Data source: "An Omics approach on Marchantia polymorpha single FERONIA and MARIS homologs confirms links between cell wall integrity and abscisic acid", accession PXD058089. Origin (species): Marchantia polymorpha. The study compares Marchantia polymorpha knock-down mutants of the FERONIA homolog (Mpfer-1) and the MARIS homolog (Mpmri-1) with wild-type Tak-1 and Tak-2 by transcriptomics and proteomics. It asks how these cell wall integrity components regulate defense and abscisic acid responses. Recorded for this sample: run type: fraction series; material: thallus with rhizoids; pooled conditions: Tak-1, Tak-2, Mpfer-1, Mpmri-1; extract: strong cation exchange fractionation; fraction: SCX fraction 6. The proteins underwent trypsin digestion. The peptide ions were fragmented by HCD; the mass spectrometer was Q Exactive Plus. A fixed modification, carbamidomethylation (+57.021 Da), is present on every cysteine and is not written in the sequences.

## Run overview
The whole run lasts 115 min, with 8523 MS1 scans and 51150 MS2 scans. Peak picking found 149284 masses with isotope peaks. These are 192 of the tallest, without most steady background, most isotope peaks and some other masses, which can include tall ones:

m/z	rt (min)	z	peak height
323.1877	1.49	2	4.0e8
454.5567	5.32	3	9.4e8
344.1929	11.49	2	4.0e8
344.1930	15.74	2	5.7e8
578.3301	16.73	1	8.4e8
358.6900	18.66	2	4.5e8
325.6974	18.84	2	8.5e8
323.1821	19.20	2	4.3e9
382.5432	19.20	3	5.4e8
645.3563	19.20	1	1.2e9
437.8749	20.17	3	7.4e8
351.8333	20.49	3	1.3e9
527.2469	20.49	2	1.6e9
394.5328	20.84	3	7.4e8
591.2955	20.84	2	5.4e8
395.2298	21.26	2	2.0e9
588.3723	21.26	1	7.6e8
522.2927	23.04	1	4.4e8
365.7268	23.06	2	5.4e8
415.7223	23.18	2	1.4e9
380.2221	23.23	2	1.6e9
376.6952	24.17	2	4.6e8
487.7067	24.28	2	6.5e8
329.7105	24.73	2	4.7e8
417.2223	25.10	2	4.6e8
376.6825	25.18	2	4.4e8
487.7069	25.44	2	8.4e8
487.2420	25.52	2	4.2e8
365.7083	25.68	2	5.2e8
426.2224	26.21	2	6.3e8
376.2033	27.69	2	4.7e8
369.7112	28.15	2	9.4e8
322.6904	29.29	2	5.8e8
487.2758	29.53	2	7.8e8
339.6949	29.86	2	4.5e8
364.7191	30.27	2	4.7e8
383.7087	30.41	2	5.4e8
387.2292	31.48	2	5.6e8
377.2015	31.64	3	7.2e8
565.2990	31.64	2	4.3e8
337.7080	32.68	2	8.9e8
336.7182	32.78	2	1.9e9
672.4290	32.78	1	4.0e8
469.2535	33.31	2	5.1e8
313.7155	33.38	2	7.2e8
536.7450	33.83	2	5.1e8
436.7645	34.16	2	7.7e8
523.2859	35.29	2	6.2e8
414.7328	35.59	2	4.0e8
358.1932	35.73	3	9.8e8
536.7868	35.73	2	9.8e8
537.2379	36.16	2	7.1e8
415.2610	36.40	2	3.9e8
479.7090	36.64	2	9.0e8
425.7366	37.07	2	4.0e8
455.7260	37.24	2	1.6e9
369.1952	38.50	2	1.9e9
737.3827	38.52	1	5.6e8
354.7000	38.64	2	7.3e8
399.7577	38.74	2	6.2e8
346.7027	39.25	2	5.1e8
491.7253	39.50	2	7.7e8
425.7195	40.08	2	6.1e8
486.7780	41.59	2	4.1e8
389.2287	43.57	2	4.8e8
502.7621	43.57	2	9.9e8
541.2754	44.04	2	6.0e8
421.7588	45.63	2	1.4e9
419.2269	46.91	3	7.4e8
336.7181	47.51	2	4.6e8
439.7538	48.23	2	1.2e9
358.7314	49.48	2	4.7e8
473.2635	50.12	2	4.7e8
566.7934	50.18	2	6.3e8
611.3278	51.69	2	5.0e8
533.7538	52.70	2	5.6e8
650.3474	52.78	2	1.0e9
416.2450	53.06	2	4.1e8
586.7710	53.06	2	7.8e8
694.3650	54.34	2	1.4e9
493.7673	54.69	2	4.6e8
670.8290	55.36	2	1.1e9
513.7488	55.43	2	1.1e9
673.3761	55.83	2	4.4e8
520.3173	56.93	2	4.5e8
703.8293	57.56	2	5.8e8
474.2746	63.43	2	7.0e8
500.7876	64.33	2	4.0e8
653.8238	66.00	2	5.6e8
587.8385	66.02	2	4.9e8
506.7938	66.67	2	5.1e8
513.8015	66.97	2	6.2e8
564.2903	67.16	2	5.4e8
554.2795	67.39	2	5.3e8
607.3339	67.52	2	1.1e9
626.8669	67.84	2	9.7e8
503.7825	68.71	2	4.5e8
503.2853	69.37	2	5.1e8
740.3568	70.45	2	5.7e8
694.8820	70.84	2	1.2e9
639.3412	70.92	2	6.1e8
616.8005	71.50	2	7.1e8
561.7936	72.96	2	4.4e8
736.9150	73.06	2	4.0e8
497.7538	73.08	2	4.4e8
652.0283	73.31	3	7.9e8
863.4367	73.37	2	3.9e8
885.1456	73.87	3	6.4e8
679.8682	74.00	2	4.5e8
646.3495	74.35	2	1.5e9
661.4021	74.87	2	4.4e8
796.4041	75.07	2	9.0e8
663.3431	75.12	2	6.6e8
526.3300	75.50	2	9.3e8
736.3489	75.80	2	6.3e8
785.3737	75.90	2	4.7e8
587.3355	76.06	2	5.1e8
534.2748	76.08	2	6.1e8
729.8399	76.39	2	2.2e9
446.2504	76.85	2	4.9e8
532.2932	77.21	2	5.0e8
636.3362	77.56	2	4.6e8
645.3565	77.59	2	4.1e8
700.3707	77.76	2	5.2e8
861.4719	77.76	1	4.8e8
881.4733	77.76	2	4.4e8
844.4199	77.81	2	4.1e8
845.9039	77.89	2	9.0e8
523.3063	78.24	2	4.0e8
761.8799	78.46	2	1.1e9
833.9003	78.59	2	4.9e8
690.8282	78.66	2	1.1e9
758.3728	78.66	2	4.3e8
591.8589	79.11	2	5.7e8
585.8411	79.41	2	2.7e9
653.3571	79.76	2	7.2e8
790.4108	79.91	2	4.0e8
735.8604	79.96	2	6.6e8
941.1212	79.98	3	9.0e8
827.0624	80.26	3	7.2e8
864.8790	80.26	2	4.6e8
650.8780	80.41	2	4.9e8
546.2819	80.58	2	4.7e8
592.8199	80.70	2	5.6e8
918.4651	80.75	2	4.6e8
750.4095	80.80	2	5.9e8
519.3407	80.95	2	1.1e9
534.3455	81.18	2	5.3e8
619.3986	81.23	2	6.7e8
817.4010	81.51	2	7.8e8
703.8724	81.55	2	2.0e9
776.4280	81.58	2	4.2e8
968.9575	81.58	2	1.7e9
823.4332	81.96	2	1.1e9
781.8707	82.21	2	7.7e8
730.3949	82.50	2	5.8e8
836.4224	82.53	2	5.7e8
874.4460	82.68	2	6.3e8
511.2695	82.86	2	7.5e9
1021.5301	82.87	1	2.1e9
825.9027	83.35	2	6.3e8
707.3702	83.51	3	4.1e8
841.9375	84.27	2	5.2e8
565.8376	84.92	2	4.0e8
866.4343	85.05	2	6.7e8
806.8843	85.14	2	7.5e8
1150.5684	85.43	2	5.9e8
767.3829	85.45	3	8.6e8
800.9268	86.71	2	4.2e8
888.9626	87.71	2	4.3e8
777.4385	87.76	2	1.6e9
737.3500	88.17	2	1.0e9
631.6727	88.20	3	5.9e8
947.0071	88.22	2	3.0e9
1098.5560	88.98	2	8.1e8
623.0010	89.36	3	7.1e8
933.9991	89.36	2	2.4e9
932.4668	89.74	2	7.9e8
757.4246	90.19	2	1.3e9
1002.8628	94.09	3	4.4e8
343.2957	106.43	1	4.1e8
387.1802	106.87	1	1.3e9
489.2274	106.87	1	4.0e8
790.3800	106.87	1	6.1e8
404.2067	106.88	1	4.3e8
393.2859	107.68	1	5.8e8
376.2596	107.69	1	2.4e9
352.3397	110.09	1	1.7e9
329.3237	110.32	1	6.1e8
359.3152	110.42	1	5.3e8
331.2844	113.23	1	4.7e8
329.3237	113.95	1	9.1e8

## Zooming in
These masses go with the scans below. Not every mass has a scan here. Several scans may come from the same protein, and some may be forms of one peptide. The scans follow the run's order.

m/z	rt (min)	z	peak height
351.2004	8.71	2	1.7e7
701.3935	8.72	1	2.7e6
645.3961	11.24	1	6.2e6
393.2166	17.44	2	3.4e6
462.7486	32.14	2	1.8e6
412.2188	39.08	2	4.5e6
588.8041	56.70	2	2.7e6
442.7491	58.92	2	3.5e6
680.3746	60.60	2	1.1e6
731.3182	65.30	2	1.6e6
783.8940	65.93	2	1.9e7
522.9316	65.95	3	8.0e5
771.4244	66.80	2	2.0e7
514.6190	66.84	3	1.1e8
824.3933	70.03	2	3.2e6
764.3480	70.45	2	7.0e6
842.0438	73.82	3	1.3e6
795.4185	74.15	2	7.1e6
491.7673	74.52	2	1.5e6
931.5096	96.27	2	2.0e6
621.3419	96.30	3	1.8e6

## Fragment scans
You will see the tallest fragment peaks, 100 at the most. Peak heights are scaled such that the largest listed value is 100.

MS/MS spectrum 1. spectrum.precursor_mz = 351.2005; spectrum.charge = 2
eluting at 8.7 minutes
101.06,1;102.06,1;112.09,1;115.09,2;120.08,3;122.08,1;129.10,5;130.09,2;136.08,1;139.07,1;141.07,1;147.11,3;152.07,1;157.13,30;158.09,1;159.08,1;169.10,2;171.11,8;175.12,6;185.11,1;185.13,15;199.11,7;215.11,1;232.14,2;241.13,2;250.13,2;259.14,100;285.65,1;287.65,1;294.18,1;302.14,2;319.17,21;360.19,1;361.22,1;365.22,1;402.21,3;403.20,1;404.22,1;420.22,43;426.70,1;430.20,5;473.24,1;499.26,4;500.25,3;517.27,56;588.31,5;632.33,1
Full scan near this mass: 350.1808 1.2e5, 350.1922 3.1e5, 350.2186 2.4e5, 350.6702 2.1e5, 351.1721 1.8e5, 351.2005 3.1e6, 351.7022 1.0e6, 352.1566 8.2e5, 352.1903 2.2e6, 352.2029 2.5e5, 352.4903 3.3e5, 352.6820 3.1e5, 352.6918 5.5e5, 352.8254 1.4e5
Labelled peaks:
m/z 175.12: y1
m/z 232.14: y2
m/z 319.17: y3
m/z 420.22: y4
m/z 517.27: y5
m/z 259.14: y5^2
m/z 588.31: y6
m/z 185.13: b2
m/z 158.09: y1-NH3
m/z 215.11: y2-NH3
m/z 302.14: y3-NH3
m/z 402.21: y4-H2O
m/z 403.20: y4-NH3
m/z 499.26: y5-H2O
m/z 500.25: y5-NH3
m/z 250.13: y5-H2O^2
m/z 285.65: y6-H2O^2
m/z 365.22: b4-H2O
m/z 157.13: a2
m/z 169.10: internal-AP
m/z 171.11: internal-PT-CO
m/z 199.11: internal-PT
m/z 112.09: imm(R-NH3)
Assignment: LAPTSGR, probability 99%
From: Eukaryotic translation initiation factor 4 gamma 2 (AXG93_2145s1300, A0A176VZX5)

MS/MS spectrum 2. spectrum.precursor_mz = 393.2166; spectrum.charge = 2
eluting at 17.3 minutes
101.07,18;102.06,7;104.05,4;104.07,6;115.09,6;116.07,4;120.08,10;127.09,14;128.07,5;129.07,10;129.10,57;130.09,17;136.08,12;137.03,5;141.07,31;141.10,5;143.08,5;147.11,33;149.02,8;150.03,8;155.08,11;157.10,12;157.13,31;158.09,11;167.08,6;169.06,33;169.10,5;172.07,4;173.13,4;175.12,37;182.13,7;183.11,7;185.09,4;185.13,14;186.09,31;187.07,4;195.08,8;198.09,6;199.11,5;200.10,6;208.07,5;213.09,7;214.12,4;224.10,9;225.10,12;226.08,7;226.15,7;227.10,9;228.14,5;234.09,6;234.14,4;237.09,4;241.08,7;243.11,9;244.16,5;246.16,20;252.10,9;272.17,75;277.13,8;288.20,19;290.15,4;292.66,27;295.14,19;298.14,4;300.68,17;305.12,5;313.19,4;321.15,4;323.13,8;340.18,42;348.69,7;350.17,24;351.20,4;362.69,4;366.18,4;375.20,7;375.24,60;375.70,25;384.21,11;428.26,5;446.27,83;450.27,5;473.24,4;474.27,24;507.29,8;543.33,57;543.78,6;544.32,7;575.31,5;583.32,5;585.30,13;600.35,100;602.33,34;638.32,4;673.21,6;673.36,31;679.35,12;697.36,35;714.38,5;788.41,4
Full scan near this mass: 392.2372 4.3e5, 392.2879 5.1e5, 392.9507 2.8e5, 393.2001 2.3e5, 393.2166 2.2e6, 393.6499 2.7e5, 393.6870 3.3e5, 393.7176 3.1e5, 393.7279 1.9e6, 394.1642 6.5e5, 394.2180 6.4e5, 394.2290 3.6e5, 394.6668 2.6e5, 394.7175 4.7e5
Labelled peaks:
m/z 175.12: y1
m/z 288.20: y2
m/z 375.24: y3
m/z 446.27: y4
m/z 543.33: y5
m/z 272.17: y5^2
m/z 600.35: y6
m/z 300.68: y6^2
m/z 714.38: y7
m/z 186.09: b2
m/z 243.11: b3
m/z 428.26: y4-H2O
m/z 583.32: y6-NH3
m/z 697.36: y7-NH3
m/z 348.69: y7-H2O^2
m/z 169.06: b2-NH3
m/z 225.10: b3-H2O
m/z 226.08: b3-NH3
m/z 323.13: b4-NH3
m/z 158.09: a2
m/z 384.21: parent-H2O^2
m/z 127.09: internal-GP-CO
m/z 141.10: internal-PA-CO
m/z 155.08: internal-GP
m/z 169.10: internal-PA
m/z 172.07: internal-NG
Assignment: ANGPASLR, probability 99%
From: Hydroxyethylthiazole kinase (Mp_4g05380, A0AAF6B6M0)

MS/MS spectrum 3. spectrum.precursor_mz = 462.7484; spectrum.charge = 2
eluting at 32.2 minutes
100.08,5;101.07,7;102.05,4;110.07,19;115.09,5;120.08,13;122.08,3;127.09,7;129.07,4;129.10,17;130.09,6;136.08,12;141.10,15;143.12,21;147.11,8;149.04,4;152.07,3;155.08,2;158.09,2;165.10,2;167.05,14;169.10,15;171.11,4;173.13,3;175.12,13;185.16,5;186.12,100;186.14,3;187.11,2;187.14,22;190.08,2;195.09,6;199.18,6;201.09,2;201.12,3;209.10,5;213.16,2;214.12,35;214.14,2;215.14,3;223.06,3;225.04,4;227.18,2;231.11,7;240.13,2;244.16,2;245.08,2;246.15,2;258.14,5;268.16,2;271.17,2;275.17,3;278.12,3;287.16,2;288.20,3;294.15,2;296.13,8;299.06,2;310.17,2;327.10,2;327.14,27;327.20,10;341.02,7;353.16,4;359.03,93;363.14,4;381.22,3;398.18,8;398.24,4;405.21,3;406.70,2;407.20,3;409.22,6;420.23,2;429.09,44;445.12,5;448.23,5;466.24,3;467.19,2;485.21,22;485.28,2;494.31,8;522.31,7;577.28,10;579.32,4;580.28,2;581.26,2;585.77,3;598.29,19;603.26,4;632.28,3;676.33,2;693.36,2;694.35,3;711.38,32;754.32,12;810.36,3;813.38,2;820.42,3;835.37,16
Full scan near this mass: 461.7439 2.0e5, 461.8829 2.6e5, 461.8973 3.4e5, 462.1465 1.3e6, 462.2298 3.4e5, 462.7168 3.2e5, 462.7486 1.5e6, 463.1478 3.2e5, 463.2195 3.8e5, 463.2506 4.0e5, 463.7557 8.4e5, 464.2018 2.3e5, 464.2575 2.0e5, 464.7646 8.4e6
Labelled peaks:
m/z 190.08: y2
m/z 327.14: y3
m/z 398.18: y4
m/z 485.21: y5
m/z 598.29: y6
m/z 711.38: y7
m/z 214.12: b2
m/z 327.20: b3
m/z 467.19: y5-H2O
m/z 580.28: y6-H2O
m/z 581.26: y6-NH3
m/z 693.36: y7-H2O
m/z 694.35: y7-NH3
m/z 310.17: b3-NH3
m/z 186.12: a2
m/z 278.12: internal-SAH-H2O
m/z 296.13: internal-SAH
m/z 353.16: internal-SAHG
m/z 409.22: internal-ISAH
m/z 110.07: imm(H)
Assignment: NVLISAHGN, probability 99%
From: phosphoglycerate mutase (2,3-diphosphoglycerate-dependent) (AXG93_4170s1030, A0A176VMV5)

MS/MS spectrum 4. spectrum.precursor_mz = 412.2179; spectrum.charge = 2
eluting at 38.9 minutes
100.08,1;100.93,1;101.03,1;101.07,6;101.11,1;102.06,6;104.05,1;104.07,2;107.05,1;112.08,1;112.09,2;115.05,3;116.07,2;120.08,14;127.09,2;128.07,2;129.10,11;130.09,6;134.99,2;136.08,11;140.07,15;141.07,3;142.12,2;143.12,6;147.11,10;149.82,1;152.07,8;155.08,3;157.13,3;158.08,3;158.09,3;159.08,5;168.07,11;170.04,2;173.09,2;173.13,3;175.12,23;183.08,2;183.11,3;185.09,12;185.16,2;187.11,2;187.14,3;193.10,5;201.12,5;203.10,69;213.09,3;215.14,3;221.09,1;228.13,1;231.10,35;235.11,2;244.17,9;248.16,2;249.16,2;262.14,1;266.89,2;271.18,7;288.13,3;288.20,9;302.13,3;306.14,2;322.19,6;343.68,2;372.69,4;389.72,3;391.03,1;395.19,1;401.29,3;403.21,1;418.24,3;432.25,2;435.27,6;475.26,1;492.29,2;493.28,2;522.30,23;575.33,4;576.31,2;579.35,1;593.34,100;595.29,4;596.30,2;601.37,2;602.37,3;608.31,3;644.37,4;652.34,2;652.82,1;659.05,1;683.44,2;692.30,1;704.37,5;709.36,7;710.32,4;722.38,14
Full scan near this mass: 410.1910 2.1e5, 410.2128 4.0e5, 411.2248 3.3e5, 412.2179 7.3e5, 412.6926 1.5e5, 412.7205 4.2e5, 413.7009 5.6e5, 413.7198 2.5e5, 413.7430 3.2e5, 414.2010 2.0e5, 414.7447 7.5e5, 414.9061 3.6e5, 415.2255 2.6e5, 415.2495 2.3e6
Labelled peaks:
m/z 175.12: y1
m/z 288.20: y2
m/z 435.27: y3
m/z 522.30: y4
m/z 593.34: y5
m/z 722.38: y6
m/z 231.10: b2
m/z 302.13: b3
m/z 158.09: y1-NH3
m/z 271.18: y2-NH3
m/z 418.24: y3-NH3
m/z 575.33: y5-H2O
m/z 576.31: y5-NH3
m/z 704.37: y6-H2O
m/z 213.09: b2-H2O
m/z 203.10: a2
m/z 403.21: parent-H2O^2
m/z 141.07: internal-AS-H2O
m/z 159.08: internal-AS
m/z 235.11: internal-SF
m/z 288.13: internal-ASF-H2O
m/z 306.14: internal-ASF
m/z 102.06: imm(E)
m/z 112.09: imm(R-NH3)
m/z 120.08: imm(F)
Assignment: TEASFLR, probability 99%
From: Eukaryotic translation initiation factor 4 gamma 2 (AXG93_2145s1300, A0A176VZX5)

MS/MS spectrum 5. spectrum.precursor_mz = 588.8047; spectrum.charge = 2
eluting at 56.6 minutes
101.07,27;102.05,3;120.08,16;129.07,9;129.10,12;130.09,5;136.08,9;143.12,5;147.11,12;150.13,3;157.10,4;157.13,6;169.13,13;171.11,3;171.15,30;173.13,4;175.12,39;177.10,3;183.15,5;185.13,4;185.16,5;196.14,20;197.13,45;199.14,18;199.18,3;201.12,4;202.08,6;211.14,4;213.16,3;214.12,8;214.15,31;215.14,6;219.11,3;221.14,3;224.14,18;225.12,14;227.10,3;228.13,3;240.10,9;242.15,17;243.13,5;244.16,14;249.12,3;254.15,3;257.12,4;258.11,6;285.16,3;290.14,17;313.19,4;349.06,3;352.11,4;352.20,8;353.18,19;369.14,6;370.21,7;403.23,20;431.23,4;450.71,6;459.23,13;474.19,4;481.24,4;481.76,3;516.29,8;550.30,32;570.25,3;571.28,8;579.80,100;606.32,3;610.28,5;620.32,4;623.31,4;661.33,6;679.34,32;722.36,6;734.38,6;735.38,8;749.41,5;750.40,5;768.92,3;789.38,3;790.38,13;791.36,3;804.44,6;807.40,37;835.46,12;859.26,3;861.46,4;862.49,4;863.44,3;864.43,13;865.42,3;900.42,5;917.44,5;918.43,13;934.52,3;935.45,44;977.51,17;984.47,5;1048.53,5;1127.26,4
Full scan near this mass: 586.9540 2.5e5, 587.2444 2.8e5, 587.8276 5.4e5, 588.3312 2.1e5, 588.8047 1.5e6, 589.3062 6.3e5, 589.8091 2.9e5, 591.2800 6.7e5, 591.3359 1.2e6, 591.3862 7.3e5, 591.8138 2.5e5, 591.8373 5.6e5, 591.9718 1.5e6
Labelled peaks:
m/z 175.12: y1
m/z 290.14: y2
m/z 403.23: y3
m/z 550.30: y4
m/z 679.34: y5
m/z 807.40: y6
m/z 935.45: y7
m/z 242.15: b2
m/z 370.21: b3
m/z 661.33: y5-H2O
m/z 789.38: y6-H2O
m/z 790.38: y6-NH3
m/z 917.44: y7-H2O
m/z 918.43: y7-NH3
m/z 459.23: y7-H2O^2
m/z 224.14: b2-H2O
m/z 225.12: b2-NH3
m/z 352.20: b3-H2O
m/z 353.18: b3-NH3
m/z 481.24: b4-NH3
m/z 610.28: b5-NH3
m/z 984.47: b8-H2O
m/z 101.07: a1
m/z 214.15: a2
m/z 579.80: parent-H2O^2
m/z 240.10: internal-QE-H2O
m/z 257.12: internal-QQ
m/z 258.11: internal-QE
m/z 102.05: imm(E)
m/z 120.08: imm(F)
Assignment: QLQQEFLDR, probability 99%
From: TFIIS N-terminal domain-containing protein (AXG93_1976s1110, A0A176VEA1)

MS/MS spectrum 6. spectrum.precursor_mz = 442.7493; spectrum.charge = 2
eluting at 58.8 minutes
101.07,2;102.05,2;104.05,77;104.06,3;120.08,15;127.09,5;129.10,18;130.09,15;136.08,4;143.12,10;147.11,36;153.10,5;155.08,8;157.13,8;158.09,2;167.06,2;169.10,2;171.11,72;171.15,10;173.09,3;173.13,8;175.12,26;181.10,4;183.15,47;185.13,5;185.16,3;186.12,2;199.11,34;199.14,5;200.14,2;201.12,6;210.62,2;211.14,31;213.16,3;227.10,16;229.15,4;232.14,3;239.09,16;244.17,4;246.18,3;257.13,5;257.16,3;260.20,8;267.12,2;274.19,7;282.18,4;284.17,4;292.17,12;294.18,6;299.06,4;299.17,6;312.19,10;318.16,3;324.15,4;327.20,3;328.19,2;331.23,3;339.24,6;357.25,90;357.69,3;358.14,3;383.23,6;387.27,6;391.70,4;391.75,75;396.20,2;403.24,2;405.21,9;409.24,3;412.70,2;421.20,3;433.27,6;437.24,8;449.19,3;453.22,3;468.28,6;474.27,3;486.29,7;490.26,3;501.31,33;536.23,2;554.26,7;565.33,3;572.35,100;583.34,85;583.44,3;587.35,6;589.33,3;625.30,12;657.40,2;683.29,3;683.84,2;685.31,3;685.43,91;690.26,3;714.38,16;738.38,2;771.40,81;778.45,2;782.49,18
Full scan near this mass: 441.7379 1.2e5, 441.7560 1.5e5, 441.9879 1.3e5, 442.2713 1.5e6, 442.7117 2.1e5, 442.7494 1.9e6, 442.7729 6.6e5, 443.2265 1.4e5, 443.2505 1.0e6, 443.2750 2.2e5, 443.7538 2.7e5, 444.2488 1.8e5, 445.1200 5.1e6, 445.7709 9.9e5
Labelled peaks:
m/z 147.11: y1
m/z 260.20: y2
m/z 357.25: y3
m/z 486.29: y4
m/z 583.34: y5
m/z 292.17: y5^2
m/z 714.38: y6
m/z 357.69: y6^2
m/z 771.40: y7
m/z 171.11: b2
m/z 625.30: b6
m/z 738.38: b7
m/z 129.10: y1-H2O
m/z 130.09: y1-NH3
m/z 339.24: y3-H2O
m/z 468.28: y4-H2O
m/z 565.33: y5-H2O
m/z 153.10: b2-H2O
m/z 143.12: a2
m/z 183.15: internal-PL-CO
m/z 211.14: internal-PL
m/z 227.10: internal-PE
m/z 324.15: internal-PEP
m/z 358.14: internal-MPE
m/z 437.24: internal-PEPL
m/z 102.05: imm(E)
m/z 104.05: imm(M)
Assignment: IGMPEPLK, probability 99%
From: Plastid lipid-associated protein/fibrillin conserved domain-containing protein (AXG93_2265s1010, A0A176WCU1)
Another precursor seems to contribute: TPLANLVR, 2+, precursor 442.27. Ions: y1 175.12, b2 199.11, y2 274.19, b3 312.19, b4 383.23, y3 387.27, y4 501.31, y5 572.35, y6 685.43, y7 782.49

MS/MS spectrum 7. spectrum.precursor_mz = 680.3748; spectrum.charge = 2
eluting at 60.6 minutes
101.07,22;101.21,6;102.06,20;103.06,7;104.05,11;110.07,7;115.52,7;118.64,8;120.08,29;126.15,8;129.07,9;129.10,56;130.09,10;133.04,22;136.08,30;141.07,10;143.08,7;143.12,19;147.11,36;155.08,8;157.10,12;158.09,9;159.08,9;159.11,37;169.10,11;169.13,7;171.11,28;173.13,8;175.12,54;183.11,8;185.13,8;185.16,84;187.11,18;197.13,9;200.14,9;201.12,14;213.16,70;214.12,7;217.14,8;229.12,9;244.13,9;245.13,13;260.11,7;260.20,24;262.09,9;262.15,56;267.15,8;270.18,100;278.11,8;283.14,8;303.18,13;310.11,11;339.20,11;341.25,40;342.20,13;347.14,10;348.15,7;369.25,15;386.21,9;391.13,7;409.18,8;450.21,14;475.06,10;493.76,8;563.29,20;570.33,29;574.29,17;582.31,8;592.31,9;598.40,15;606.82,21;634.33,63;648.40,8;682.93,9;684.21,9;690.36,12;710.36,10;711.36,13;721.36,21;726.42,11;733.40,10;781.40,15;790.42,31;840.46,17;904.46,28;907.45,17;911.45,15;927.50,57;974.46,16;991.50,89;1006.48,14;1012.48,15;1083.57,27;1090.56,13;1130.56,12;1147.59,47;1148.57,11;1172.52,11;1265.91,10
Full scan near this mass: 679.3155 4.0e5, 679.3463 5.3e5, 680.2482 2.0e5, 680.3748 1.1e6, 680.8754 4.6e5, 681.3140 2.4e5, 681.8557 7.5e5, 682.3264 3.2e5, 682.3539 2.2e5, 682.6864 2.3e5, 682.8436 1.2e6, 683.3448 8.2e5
Labelled peaks:
m/z 175.12: y1
m/z 303.18: y2
m/z 450.21: y3
m/z 563.29: y4
m/z 634.33: y5
m/z 733.40: y6
m/z 790.42: y7
m/z 904.46: y8
m/z 991.50: y9
m/z 1090.56: y10
m/z 1147.59: y11
m/z 574.29: y11^2
m/z 213.16: b2
m/z 270.18: b3
m/z 369.25: b4
m/z 570.33: b6
m/z 726.42: b8
m/z 158.09: y1-NH3
m/z 386.21: y3-CH4SO
m/z 840.46: y8-CH4SO
m/z 927.50: y9-CH4SO
m/z 974.46: y9-NH3
m/z 1130.56: y11-NH3
m/z 185.16: a2
m/z 341.25: a4
m/z 244.13: internal-GVS
m/z 101.07: imm(Q)
m/z 104.05: imm(M)
Assignment: VLGVSNGVALM[Oxidation]QR, probability 99%
From: Hydroxyethylthiazole kinase (Mp_4g05380, A0AAF6B6M0)

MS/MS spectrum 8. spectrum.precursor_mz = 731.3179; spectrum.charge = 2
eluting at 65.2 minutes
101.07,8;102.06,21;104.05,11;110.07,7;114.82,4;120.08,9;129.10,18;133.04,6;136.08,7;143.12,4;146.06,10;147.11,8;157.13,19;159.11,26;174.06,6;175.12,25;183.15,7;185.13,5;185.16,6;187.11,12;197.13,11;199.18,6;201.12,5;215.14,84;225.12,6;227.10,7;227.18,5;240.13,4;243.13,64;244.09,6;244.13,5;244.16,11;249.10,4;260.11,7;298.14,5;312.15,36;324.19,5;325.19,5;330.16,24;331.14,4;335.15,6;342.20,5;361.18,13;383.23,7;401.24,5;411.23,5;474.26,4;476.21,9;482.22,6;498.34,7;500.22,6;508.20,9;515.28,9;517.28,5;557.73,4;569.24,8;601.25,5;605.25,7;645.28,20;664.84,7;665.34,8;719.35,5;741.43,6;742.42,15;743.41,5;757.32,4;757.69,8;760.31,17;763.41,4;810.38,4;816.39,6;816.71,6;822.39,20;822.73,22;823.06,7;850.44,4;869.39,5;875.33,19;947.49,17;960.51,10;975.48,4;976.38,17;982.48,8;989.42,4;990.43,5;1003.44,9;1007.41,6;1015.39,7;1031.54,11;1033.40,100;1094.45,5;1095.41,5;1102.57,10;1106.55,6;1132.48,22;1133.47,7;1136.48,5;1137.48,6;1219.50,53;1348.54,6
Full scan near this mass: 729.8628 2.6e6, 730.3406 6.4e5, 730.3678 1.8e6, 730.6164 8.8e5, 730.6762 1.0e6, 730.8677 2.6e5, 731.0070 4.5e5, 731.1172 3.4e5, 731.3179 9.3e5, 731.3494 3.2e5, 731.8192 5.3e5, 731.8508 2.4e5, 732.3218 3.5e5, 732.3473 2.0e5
Labelled peaks:
m/z 175.12: y1
m/z 335.15: y2
m/z 482.22: y3
m/z 645.28: y4
m/z 760.31: y5
m/z 875.33: y6
m/z 976.38: y7
m/z 1033.40: y8
m/z 1132.48: y9
m/z 1219.50: y10
m/z 1348.54: y11
m/z 243.13: b2
m/z 330.16: b3
m/z 1015.39: y8-H2O
m/z 508.20: y8-H2O^2
m/z 557.73: y9-H2O^2
m/z 601.25: y10-H2O^2
m/z 225.12: b2-H2O
m/z 312.15: b3-H2O
m/z 411.23: b4-H2O
m/z 215.14: a2
m/z 159.11: internal-SV-CO
m/z 187.11: internal-SV
m/z 102.06: imm(E)
m/z 120.08: imm(F)
m/z 133.04: imm(C(cam))
m/z 136.08: imm(Y)
Assignment: LESVGTDDYFCR, probability 99%
From: Uncharacterized protein (Mp_6g03160, A0AAF6BN14)

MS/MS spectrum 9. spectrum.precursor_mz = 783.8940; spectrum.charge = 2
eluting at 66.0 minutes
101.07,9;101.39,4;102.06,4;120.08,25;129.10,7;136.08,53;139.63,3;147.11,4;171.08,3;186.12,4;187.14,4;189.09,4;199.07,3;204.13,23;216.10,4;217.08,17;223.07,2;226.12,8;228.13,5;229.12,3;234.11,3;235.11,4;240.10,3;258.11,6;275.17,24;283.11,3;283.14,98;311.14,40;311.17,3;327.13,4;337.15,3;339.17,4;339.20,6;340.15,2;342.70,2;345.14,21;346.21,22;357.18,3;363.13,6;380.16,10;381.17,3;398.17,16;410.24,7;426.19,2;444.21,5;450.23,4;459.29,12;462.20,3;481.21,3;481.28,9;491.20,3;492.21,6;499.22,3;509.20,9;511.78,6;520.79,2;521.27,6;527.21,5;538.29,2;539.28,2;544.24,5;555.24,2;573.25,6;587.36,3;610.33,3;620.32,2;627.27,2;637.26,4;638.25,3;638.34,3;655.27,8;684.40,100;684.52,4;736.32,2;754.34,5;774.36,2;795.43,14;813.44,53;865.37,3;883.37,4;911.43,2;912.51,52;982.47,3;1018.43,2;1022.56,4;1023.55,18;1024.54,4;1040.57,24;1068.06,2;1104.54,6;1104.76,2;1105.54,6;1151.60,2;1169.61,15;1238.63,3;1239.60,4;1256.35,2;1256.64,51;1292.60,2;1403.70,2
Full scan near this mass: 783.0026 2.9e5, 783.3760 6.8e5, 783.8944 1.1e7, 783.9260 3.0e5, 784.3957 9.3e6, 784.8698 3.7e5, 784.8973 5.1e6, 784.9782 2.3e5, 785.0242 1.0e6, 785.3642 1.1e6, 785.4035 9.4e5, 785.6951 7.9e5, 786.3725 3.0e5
Labelled peaks:
m/z 147.11: y1
m/z 204.13: y2
m/z 275.17: y3
m/z 346.21: y4
m/z 459.29: y5
m/z 684.40: y7
m/z 342.70: y7^2
m/z 813.44: y8
m/z 912.51: y9
m/z 1040.57: y10
m/z 520.79: y10^2
m/z 1169.61: y11
m/z 1256.64: y12
m/z 1403.70: y13
m/z 311.14: b2
m/z 398.17: b3
m/z 527.21: b4
m/z 655.27: b5
m/z 754.34: b6
m/z 883.37: b7
m/z 129.10: y1-H2O
m/z 186.12: y2-H2O
m/z 795.43: y8-H2O
m/z 1022.56: y10-H2O
m/z 1023.55: y10-NH3
m/z 511.78: y10-H2O^2
m/z 1151.60: y11-H2O
m/z 1238.63: y12-H2O
m/z 380.16: b3-H2O
m/z 509.20: b4-H2O
m/z 637.26: b5-H2O
m/z 638.25: b5-NH3
m/z 736.32: b6-H2O
m/z 865.37: b7-H2O
m/z 283.14: a2
m/z 499.22: a4
m/z 189.09: internal-SE-CO
m/z 199.07: internal-SE-H2O
m/z 217.08: internal-SE
m/z 226.12: internal-PQ
m/z 228.13: internal-QV
m/z 229.12: internal-VE
m/z 235.11: internal-FS
m/z 240.10: internal-EQ-H2O
m/z 258.11: internal-EQ
m/z 327.13: internal-SEQ-H2O
m/z 339.17: internal-EQV-H2O
m/z 339.20: internal-PQL
m/z 345.14: internal-SEQ
m/z 357.18: internal-EQV
m/z 410.24: internal-PQLA
m/z 444.21: internal-SEQV
m/z 481.28: internal-PQLAA
m/z 492.21: internal-FSEQ
m/z 538.29: internal-PQLAAG
m/z 101.07: imm(Q)
m/z 102.06: imm(E)
m/z 120.08: imm(F)
m/z 136.08: imm(Y)
Assignment: YFSEQVEPQLAAGK, probability 99%
From: phosphoglycerate mutase (2,3-diphosphoglycerate-dependent) (AXG93_4170s1030, A0A176VMV5)

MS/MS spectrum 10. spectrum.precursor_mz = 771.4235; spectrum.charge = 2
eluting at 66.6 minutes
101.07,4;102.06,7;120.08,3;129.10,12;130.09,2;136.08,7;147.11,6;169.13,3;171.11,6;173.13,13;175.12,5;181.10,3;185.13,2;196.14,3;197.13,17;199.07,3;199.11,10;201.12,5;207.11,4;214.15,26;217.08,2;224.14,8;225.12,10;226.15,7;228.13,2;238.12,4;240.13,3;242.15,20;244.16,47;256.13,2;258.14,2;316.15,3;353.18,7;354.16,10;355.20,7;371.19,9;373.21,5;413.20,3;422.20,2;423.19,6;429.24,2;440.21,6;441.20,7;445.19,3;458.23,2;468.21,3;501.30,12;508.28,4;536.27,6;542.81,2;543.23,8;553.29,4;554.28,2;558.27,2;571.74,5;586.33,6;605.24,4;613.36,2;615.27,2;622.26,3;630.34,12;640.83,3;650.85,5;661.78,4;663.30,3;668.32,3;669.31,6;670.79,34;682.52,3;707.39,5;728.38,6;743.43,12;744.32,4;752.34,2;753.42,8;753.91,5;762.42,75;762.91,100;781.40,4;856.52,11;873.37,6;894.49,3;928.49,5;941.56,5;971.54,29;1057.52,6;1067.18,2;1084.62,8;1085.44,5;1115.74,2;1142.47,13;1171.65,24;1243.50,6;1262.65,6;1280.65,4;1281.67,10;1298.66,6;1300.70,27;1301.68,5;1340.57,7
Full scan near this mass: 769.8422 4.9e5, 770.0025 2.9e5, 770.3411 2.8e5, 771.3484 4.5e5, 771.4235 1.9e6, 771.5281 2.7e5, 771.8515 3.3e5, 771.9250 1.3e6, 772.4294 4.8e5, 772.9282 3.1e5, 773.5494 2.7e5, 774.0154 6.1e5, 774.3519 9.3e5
Labelled peaks:
m/z 147.11: y1
m/z 244.16: y2
m/z 373.21: y3
m/z 501.30: y4
m/z 630.34: y5
m/z 743.43: y6
m/z 856.52: y7
m/z 971.54: y8
m/z 1084.62: y9
m/z 542.81: y9^2
m/z 1171.65: y10
m/z 586.33: y10^2
m/z 1300.70: y11
m/z 650.85: y11^2
m/z 707.39: y12^2
m/z 242.15: b2
m/z 371.19: b3
m/z 458.23: b4
m/z 129.10: y1-H2O
m/z 130.09: y1-NH3
m/z 226.15: y2-H2O
m/z 355.20: y3-H2O
m/z 224.14: b2-H2O
m/z 225.12: b2-NH3
m/z 353.18: b3-H2O
m/z 354.16: b3-NH3
m/z 440.21: b4-H2O
m/z 441.20: b4-NH3
m/z 553.29: b5-H2O
m/z 554.28: b5-NH3
m/z 668.32: b6-H2O
m/z 669.31: b6-NH3
m/z 781.40: b7-H2O
m/z 894.49: b8-H2O
m/z 1281.67: b11-NH3
m/z 640.83: b11-H2O^2
m/z 101.07: a1
m/z 214.15: a2
m/z 762.42: parent-H2O^2
m/z 762.91: parent-NH3^2
m/z 173.13: internal-SI-CO
m/z 199.07: internal-ES-H2O
m/z 201.12: internal-SI
m/z 217.08: internal-ES
m/z 240.13: internal-EK-H2O
m/z 258.14: internal-EK
m/z 316.15: internal-SID
m/z 445.19: internal-ESID
m/z 102.06: imm(E)
Assignment: QLESIDIIEKEPK, probability 99%
From: 40S ribosomal protein S19 (Mp_1g27380, A0AAF6AUU8)

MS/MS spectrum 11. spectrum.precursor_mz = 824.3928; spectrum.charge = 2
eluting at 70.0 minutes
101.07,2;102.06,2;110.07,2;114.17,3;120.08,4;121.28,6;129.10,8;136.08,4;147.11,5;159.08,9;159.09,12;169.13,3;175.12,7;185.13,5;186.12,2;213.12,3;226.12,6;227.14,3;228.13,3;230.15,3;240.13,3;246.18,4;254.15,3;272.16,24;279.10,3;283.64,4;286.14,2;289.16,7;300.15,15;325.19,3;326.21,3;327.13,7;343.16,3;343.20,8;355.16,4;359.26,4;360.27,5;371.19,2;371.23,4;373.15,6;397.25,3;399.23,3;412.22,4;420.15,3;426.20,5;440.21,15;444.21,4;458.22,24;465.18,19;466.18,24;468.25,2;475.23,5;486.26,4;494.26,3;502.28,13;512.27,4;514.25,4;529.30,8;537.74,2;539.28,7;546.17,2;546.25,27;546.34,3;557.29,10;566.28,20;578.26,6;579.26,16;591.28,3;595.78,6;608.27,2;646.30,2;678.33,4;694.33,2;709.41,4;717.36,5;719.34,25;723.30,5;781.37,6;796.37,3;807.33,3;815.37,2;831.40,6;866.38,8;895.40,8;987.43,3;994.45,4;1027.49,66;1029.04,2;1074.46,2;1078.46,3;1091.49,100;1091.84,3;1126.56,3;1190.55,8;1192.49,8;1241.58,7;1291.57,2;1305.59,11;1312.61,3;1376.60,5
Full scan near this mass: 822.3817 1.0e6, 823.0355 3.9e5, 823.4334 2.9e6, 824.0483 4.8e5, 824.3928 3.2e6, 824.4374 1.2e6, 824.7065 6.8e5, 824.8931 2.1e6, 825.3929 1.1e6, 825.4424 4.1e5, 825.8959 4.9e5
Labelled peaks:
m/z 175.12: y1
m/z 289.16: y2
m/z 475.23: y4
m/z 719.34: y6
m/z 866.38: y7
m/z 994.45: y8
m/z 1091.49: y9
m/z 546.25: y9^2
m/z 595.78: y10^2
m/z 1305.59: y11
m/z 159.08: b2
m/z 272.16: b3
m/z 343.20: b4
m/z 458.22: b5
m/z 557.29: b6
m/z 1027.49: y9-CH4SO
m/z 1074.46: y9-NH3
m/z 514.25: y9-CH4SO^2
m/z 537.74: y9-NH3^2
m/z 1126.56: y10-CH4SO
m/z 254.15: b3-H2O
m/z 325.19: b4-H2O
m/z 440.21: b5-H2O
m/z 539.28: b6-H2O
m/z 529.30: a6
m/z 185.13: internal-AL
m/z 226.12: internal-PQ
m/z 286.14: internal-ADV
m/z 300.15: internal-LAD
m/z 371.19: internal-ALAD
m/z 373.15: internal-PQM[Oxidation]
m/z 399.23: internal-LADV
m/z 101.07: imm(Q)
m/z 102.06: imm(E)
m/z 120.08: imm(F)
Assignment: SALADVPQM[Oxidation]PFGENR, probability 99%
From: Eukaryotic translation initiation factor 4 gamma 2 (AXG93_2145s1300, A0A176VZX5)

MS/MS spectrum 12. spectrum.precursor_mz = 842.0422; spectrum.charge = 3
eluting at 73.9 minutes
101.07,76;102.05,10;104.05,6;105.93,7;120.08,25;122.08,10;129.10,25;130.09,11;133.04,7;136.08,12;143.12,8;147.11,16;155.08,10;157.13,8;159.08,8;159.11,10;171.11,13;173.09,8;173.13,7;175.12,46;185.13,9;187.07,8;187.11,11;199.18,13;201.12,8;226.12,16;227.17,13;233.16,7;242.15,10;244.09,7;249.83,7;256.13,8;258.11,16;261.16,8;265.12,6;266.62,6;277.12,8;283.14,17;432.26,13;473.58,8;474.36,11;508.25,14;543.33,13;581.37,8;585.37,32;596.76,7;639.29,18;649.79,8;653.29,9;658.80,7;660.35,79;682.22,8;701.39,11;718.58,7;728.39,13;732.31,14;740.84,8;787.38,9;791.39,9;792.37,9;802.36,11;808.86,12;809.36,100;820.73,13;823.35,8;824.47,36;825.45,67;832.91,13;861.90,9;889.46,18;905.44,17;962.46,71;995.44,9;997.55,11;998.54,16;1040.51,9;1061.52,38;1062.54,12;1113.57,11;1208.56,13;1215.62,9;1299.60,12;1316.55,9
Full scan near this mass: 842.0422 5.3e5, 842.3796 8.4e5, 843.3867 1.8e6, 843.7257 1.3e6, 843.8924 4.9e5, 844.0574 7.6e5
Labelled peaks:
m/z 175.12: y1
m/z 432.26: y4
m/z 660.35: y6
m/z 791.39: y7
m/z 905.44: y8
m/z 962.46: y9
m/z 1061.52: y10
m/z 1208.56: y11
m/z 861.90: y16^2
m/z 155.08: b2
m/z 283.14: b3
m/z 508.25: b5
m/z 639.29: b6
m/z 802.36: b7
m/z 1316.55: b12
m/z 809.36: y15-H2O^2
m/z 101.07: imm(Q)
m/z 104.05: imm(M)
m/z 136.08: imm(Y)
Assignment: GPQPQMYSQGNQM[Oxidation]VGNMPMSGIR, probability 99%
From: Eukaryotic translation initiation factor 4 gamma 2 (AXG93_2145s1300, A0A176VZX5)

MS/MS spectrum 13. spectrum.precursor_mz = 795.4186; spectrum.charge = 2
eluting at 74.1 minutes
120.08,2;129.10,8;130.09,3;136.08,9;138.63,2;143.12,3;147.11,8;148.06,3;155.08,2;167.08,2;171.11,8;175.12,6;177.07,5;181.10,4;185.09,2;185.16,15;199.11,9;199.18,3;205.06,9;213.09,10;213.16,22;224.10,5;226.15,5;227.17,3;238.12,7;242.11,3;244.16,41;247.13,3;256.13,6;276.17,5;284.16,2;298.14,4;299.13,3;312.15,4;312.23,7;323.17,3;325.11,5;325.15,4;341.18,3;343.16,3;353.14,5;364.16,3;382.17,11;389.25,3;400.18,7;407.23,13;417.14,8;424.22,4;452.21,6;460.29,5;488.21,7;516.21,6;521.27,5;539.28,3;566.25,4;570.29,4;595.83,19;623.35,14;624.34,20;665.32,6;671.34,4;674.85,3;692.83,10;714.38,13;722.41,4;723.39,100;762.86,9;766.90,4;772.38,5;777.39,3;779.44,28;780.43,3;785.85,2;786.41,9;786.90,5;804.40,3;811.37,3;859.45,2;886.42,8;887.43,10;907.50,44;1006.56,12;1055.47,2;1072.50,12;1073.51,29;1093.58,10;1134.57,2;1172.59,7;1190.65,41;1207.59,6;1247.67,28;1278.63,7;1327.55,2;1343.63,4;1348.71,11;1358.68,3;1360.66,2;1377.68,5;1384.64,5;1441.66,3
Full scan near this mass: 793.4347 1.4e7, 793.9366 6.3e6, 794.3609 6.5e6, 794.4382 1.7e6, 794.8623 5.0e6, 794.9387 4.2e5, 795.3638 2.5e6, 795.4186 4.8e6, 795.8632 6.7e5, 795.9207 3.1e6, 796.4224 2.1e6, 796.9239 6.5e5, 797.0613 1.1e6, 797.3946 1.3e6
Labelled peaks:
m/z 175.12: y1
m/z 276.17: y2
m/z 389.25: y3
m/z 460.29: y4
m/z 623.35: y5
m/z 722.41: y6
m/z 779.44: y7
m/z 907.50: y8
m/z 1006.56: y9
m/z 1190.65: y11
m/z 595.83: y11^2
m/z 1247.67: y12
m/z 624.34: y12^2
m/z 1348.71: y13
m/z 674.85: y13^2
m/z 723.39: y14^2
m/z 766.90: y15^2
m/z 242.11: b3
m/z 343.16: b4
m/z 400.18: b5
m/z 714.38: y14-H2O^2
m/z 224.10: b3-H2O
m/z 325.15: b4-H2O
m/z 382.17: b5-H2O
m/z 566.25: b7-H2O
m/z 665.32: b8-H2O
m/z 786.41: parent-H2O^2
m/z 786.90: parent-NH3^2
m/z 155.08: internal-GP
m/z 167.08: internal-SP-H2O
m/z 171.11: internal-PT-CO
m/z 181.10: internal-PT-H2O
m/z 185.09: internal-SP
m/z 199.11: internal-PT
m/z 238.12: internal-PTG-H2O
m/z 256.13: internal-PTG
m/z 284.16: internal-PSV
m/z 341.18: internal-GPSV
m/z 539.28: internal-PTGPSV
m/z 136.08: imm(Y)
Assignment: GSPTGPSVQGVYALTR, probability 99%
From: phosphoglycerate mutase (2,3-diphosphoglycerate-dependent) (AXG93_4170s1030, A0A176VMV5)
Another precursor seems to contribute: M[Oxidation]GPDVWNTTYYPK, 2+, precursor 794.36. Ions: y1 147.11, b2 205.06, y2 244.16, y3 407.23, b4 417.14, b5 516.21, y4 570.29, y5 671.34, y6 772.38, y7 886.42, y8 1072.50

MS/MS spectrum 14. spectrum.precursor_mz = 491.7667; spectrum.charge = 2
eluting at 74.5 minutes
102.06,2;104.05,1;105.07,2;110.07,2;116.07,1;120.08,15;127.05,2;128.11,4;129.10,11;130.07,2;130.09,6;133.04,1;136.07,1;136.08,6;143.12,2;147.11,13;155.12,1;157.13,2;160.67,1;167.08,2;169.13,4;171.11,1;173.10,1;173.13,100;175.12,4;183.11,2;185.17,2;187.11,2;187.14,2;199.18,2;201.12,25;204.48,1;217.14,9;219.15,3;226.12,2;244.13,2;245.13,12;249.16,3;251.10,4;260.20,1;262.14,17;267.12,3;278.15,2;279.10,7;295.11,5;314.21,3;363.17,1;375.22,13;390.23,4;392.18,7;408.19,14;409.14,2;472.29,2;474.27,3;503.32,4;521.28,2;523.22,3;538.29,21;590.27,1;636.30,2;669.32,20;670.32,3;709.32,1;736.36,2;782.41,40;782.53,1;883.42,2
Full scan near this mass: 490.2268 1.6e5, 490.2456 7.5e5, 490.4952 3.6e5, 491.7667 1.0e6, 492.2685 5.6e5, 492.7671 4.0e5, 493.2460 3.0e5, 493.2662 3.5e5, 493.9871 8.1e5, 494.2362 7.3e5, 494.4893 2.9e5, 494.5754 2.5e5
Labelled peaks:
m/z 147.11: y1
m/z 262.14: y2
m/z 375.22: y3
m/z 538.29: y4
m/z 669.32: y5
m/z 782.41: y6
m/z 201.12: b2
m/z 314.21: b3
m/z 129.10: y1-H2O
m/z 130.09: y1-NH3
m/z 244.13: y2-H2O
m/z 183.11: b2-H2O
m/z 173.13: a2
m/z 217.14: internal-IM-CO
m/z 245.13: internal-IM
m/z 267.12: internal-MY-CO
m/z 295.11: internal-MY
m/z 392.18: internal-YLD
m/z 408.19: internal-IMY
m/z 523.22: internal-MYLD
m/z 104.05: imm(M)
m/z 136.08: imm(Y)
Assignment: SIIMYLDK, probability 99%
From: phosphoglycerate mutase (2,3-diphosphoglycerate-dependent) (AXG93_4170s1030, A0A176VMV5)

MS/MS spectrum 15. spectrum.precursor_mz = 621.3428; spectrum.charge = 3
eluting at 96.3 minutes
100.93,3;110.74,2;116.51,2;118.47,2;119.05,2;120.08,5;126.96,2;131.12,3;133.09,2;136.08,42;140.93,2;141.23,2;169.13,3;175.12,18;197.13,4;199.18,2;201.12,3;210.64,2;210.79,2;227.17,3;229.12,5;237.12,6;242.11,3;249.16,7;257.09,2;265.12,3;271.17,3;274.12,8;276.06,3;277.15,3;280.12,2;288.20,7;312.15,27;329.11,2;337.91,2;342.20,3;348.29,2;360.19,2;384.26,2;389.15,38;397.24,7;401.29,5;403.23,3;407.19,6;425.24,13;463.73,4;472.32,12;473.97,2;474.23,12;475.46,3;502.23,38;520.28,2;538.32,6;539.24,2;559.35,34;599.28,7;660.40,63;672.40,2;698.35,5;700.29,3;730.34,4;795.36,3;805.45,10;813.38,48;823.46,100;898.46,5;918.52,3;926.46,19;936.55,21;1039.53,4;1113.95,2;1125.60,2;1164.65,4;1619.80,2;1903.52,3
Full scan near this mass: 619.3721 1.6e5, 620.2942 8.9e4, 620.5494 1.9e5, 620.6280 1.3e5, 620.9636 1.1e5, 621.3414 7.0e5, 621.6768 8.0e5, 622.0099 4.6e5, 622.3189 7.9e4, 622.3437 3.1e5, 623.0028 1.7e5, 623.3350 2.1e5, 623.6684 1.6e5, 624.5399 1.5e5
Labelled peaks:
m/z 175.12: y1
m/z 288.20: y2
m/z 401.29: y3
m/z 472.32: y4
m/z 559.35: y5
m/z 660.40: y6
m/z 823.46: y7
m/z 936.55: y8
m/z 1164.65: y10
m/z 274.12: b2
m/z 389.15: b3
m/z 502.23: b4
m/z 599.28: b5
m/z 698.35: b6
m/z 813.38: b7
m/z 926.46: b8
m/z 271.17: y2-NH3
m/z 384.26: y3-NH3
m/z 805.45: y7-H2O
m/z 403.23: y7-H2O^2
m/z 795.36: b7-H2O
m/z 474.23: a4
m/z 898.46: a8
m/z 169.13: internal-PV-CO
m/z 197.13: internal-PV
m/z 199.18: internal-II-CO
m/z 201.12: internal-DI-CO
m/z 227.17: internal-II
m/z 229.12: internal-DI
m/z 237.12: internal-YT-CO
m/z 249.16: internal-IY-CO
m/z 265.12: internal-YT
m/z 276.06: internal-CD
m/z 277.15: internal-IY
m/z 312.15: internal-PVD
m/z 342.20: internal-DII
m/z 425.24: internal-DIPV
m/z 538.32: internal-PVDII
m/z 136.08: imm(Y)
Assignment: ICDIPVDIIYTSALIR, probability 99%
From: phosphoglycerate mutase (2,3-diphosphoglycerate-dependent) (AXG93_4170s1030, A0A176VMV5)

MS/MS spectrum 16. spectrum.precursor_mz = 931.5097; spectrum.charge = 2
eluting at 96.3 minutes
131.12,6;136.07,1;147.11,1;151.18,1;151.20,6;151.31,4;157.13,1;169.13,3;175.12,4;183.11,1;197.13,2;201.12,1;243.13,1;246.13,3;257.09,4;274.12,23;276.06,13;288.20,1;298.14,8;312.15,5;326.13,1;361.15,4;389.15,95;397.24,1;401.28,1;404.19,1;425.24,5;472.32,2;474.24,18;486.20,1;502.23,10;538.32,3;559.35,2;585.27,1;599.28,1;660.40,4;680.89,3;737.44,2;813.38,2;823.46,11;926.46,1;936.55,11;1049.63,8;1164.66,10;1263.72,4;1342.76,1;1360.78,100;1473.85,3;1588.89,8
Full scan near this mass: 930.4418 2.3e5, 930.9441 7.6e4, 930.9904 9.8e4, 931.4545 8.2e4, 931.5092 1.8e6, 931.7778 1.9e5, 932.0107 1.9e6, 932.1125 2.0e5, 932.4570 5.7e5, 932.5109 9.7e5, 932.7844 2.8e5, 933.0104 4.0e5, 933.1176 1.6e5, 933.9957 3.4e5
Same neutral mass as scan 15, in a different charge state and at about the same time. The peaks in common include scan 15's y2, y3, y4, y5, y6, y7, y8 and y10.
Labelled peaks:
m/z 175.12: y1
m/z 288.20: y2
m/z 401.28: y3
m/z 472.32: y4
m/z 559.35: y5
m/z 660.40: y6
m/z 823.46: y7
m/z 936.55: y8
m/z 1049.63: y9
m/z 1164.66: y10
m/z 1263.72: y11
m/z 1360.78: y12
m/z 680.89: y12^2
m/z 1473.85: y13
m/z 737.44: y13^2
m/z 1588.89: y14
m/z 274.12: b2
m/z 389.15: b3
m/z 502.23: b4
m/z 599.28: b5
m/z 813.38: b7
m/z 926.46: b8
m/z 1342.76: y12-H2O
m/z 246.13: a2
m/z 361.15: a3
m/z 474.24: a4
m/z 169.13: internal-PV-CO
m/z 197.13: internal-PV
m/z 276.06: internal-CD
m/z 312.15: internal-PVD
m/z 425.24: internal-DIPV
m/z 486.20: internal-CDIP
m/z 538.32: internal-PVDII
m/z 136.07: imm(Y)
Assignment: ICDIPVDIIYTSALIR, probability 99%
From: phosphoglycerate mutase (2,3-diphosphoglycerate-dependent) (AXG93_4170s1030, A0A176VMV5)

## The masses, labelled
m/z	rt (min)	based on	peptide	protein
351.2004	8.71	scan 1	LAPTSGR	Eukaryotic translation initiation factor 4 gamma 2 (A0A176VZX5)
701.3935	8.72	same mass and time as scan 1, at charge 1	LAPTSGR	Eukaryotic translation initiation factor 4 gamma 2 (A0A176VZX5)
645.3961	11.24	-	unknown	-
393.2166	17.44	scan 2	ANGPASLR	Hydroxyethylthiazole kinase (A0AAF6B6M0)
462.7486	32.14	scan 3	NVLISAHGN	phosphoglycerate mutase (2,3-diphosphoglycerate-dependent) (A0A176VMV5)
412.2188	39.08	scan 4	TEASFLR	Eukaryotic translation initiation factor 4 gamma 2 (A0A176VZX5)
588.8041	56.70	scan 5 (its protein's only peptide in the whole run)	QLQQEFLDR	TFIIS N-terminal domain-containing protein (A0A176VEA1) (rests on one peptide)
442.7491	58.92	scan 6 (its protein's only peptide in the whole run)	IGMPEPLK	Plastid lipid-associated protein/fibrillin conserved domain-containing protein (A0A176WCU1) (rests on one peptide)
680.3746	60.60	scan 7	VLGVSNGVALM[Oxidation]QR	Hydroxyethylthiazole kinase (A0AAF6B6M0)
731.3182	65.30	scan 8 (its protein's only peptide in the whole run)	LESVGTDDYFCR	Uncharacterized protein (A0AAF6BN14) (rests on one peptide)
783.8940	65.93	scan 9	YFSEQVEPQLAAGK	phosphoglycerate mutase (2,3-diphosphoglycerate-dependent) (A0A176VMV5)
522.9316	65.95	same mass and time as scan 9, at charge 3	YFSEQVEPQLAAGK	phosphoglycerate mutase (2,3-diphosphoglycerate-dependent) (A0A176VMV5)
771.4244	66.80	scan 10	QLESIDIIEKEPK	40S ribosomal protein S19 (A0AAF6AUU8)
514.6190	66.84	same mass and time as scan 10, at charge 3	QLESIDIIEKEPK	40S ribosomal protein S19 (A0AAF6AUU8)
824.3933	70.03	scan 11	SALADVPQM[Oxidation]PFGENR	Eukaryotic translation initiation factor 4 gamma 2 (A0A176VZX5)
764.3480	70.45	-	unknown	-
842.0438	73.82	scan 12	GPQPQMYSQGNQM[Oxidation]VGNMPMSGIR	Eukaryotic translation initiation factor 4 gamma 2 (A0A176VZX5)
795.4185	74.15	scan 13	GSPTGPSVQGVYALTR	phosphoglycerate mutase (2,3-diphosphoglycerate-dependent) (A0A176VMV5)
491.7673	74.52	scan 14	SIIMYLDK	phosphoglycerate mutase (2,3-diphosphoglycerate-dependent) (A0A176VMV5)
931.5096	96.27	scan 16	ICDIPVDIIYTSALIR	phosphoglycerate mutase (2,3-diphosphoglycerate-dependent) (A0A176VMV5)
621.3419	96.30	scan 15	ICDIPVDIIYTSALIR	phosphoglycerate mutase (2,3-diphosphoglycerate-dependent) (A0A176VMV5)

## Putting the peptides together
- Scans 1, 4, 11 and 12: 4 peptides of Eukaryotic translation initiation factor 4 gamma 2 (AXG93_2145s1300, A0A176VZX5). These scans cover residues 2048-2070, 2135-2149, 2205-2211 and 2492-2498 of its 2629 residues.
- Scans 2 and 7: 2 peptides of Hydroxyethylthiazole kinase (Mp_4g05380, A0AAF6B6M0). These scans cover residues 190-202 and 247-254 of its 278 residues.
- Scans 3, 9, 13, 14, 15 and 16: 5 peptides of phosphoglycerate mutase (2,3-diphosphoglycerate-dependent) (AXG93_4170s1030, A0A176VMV5). These scans cover residues 134-149, 253-275, 279-286 and 316-331 of its 344 residues.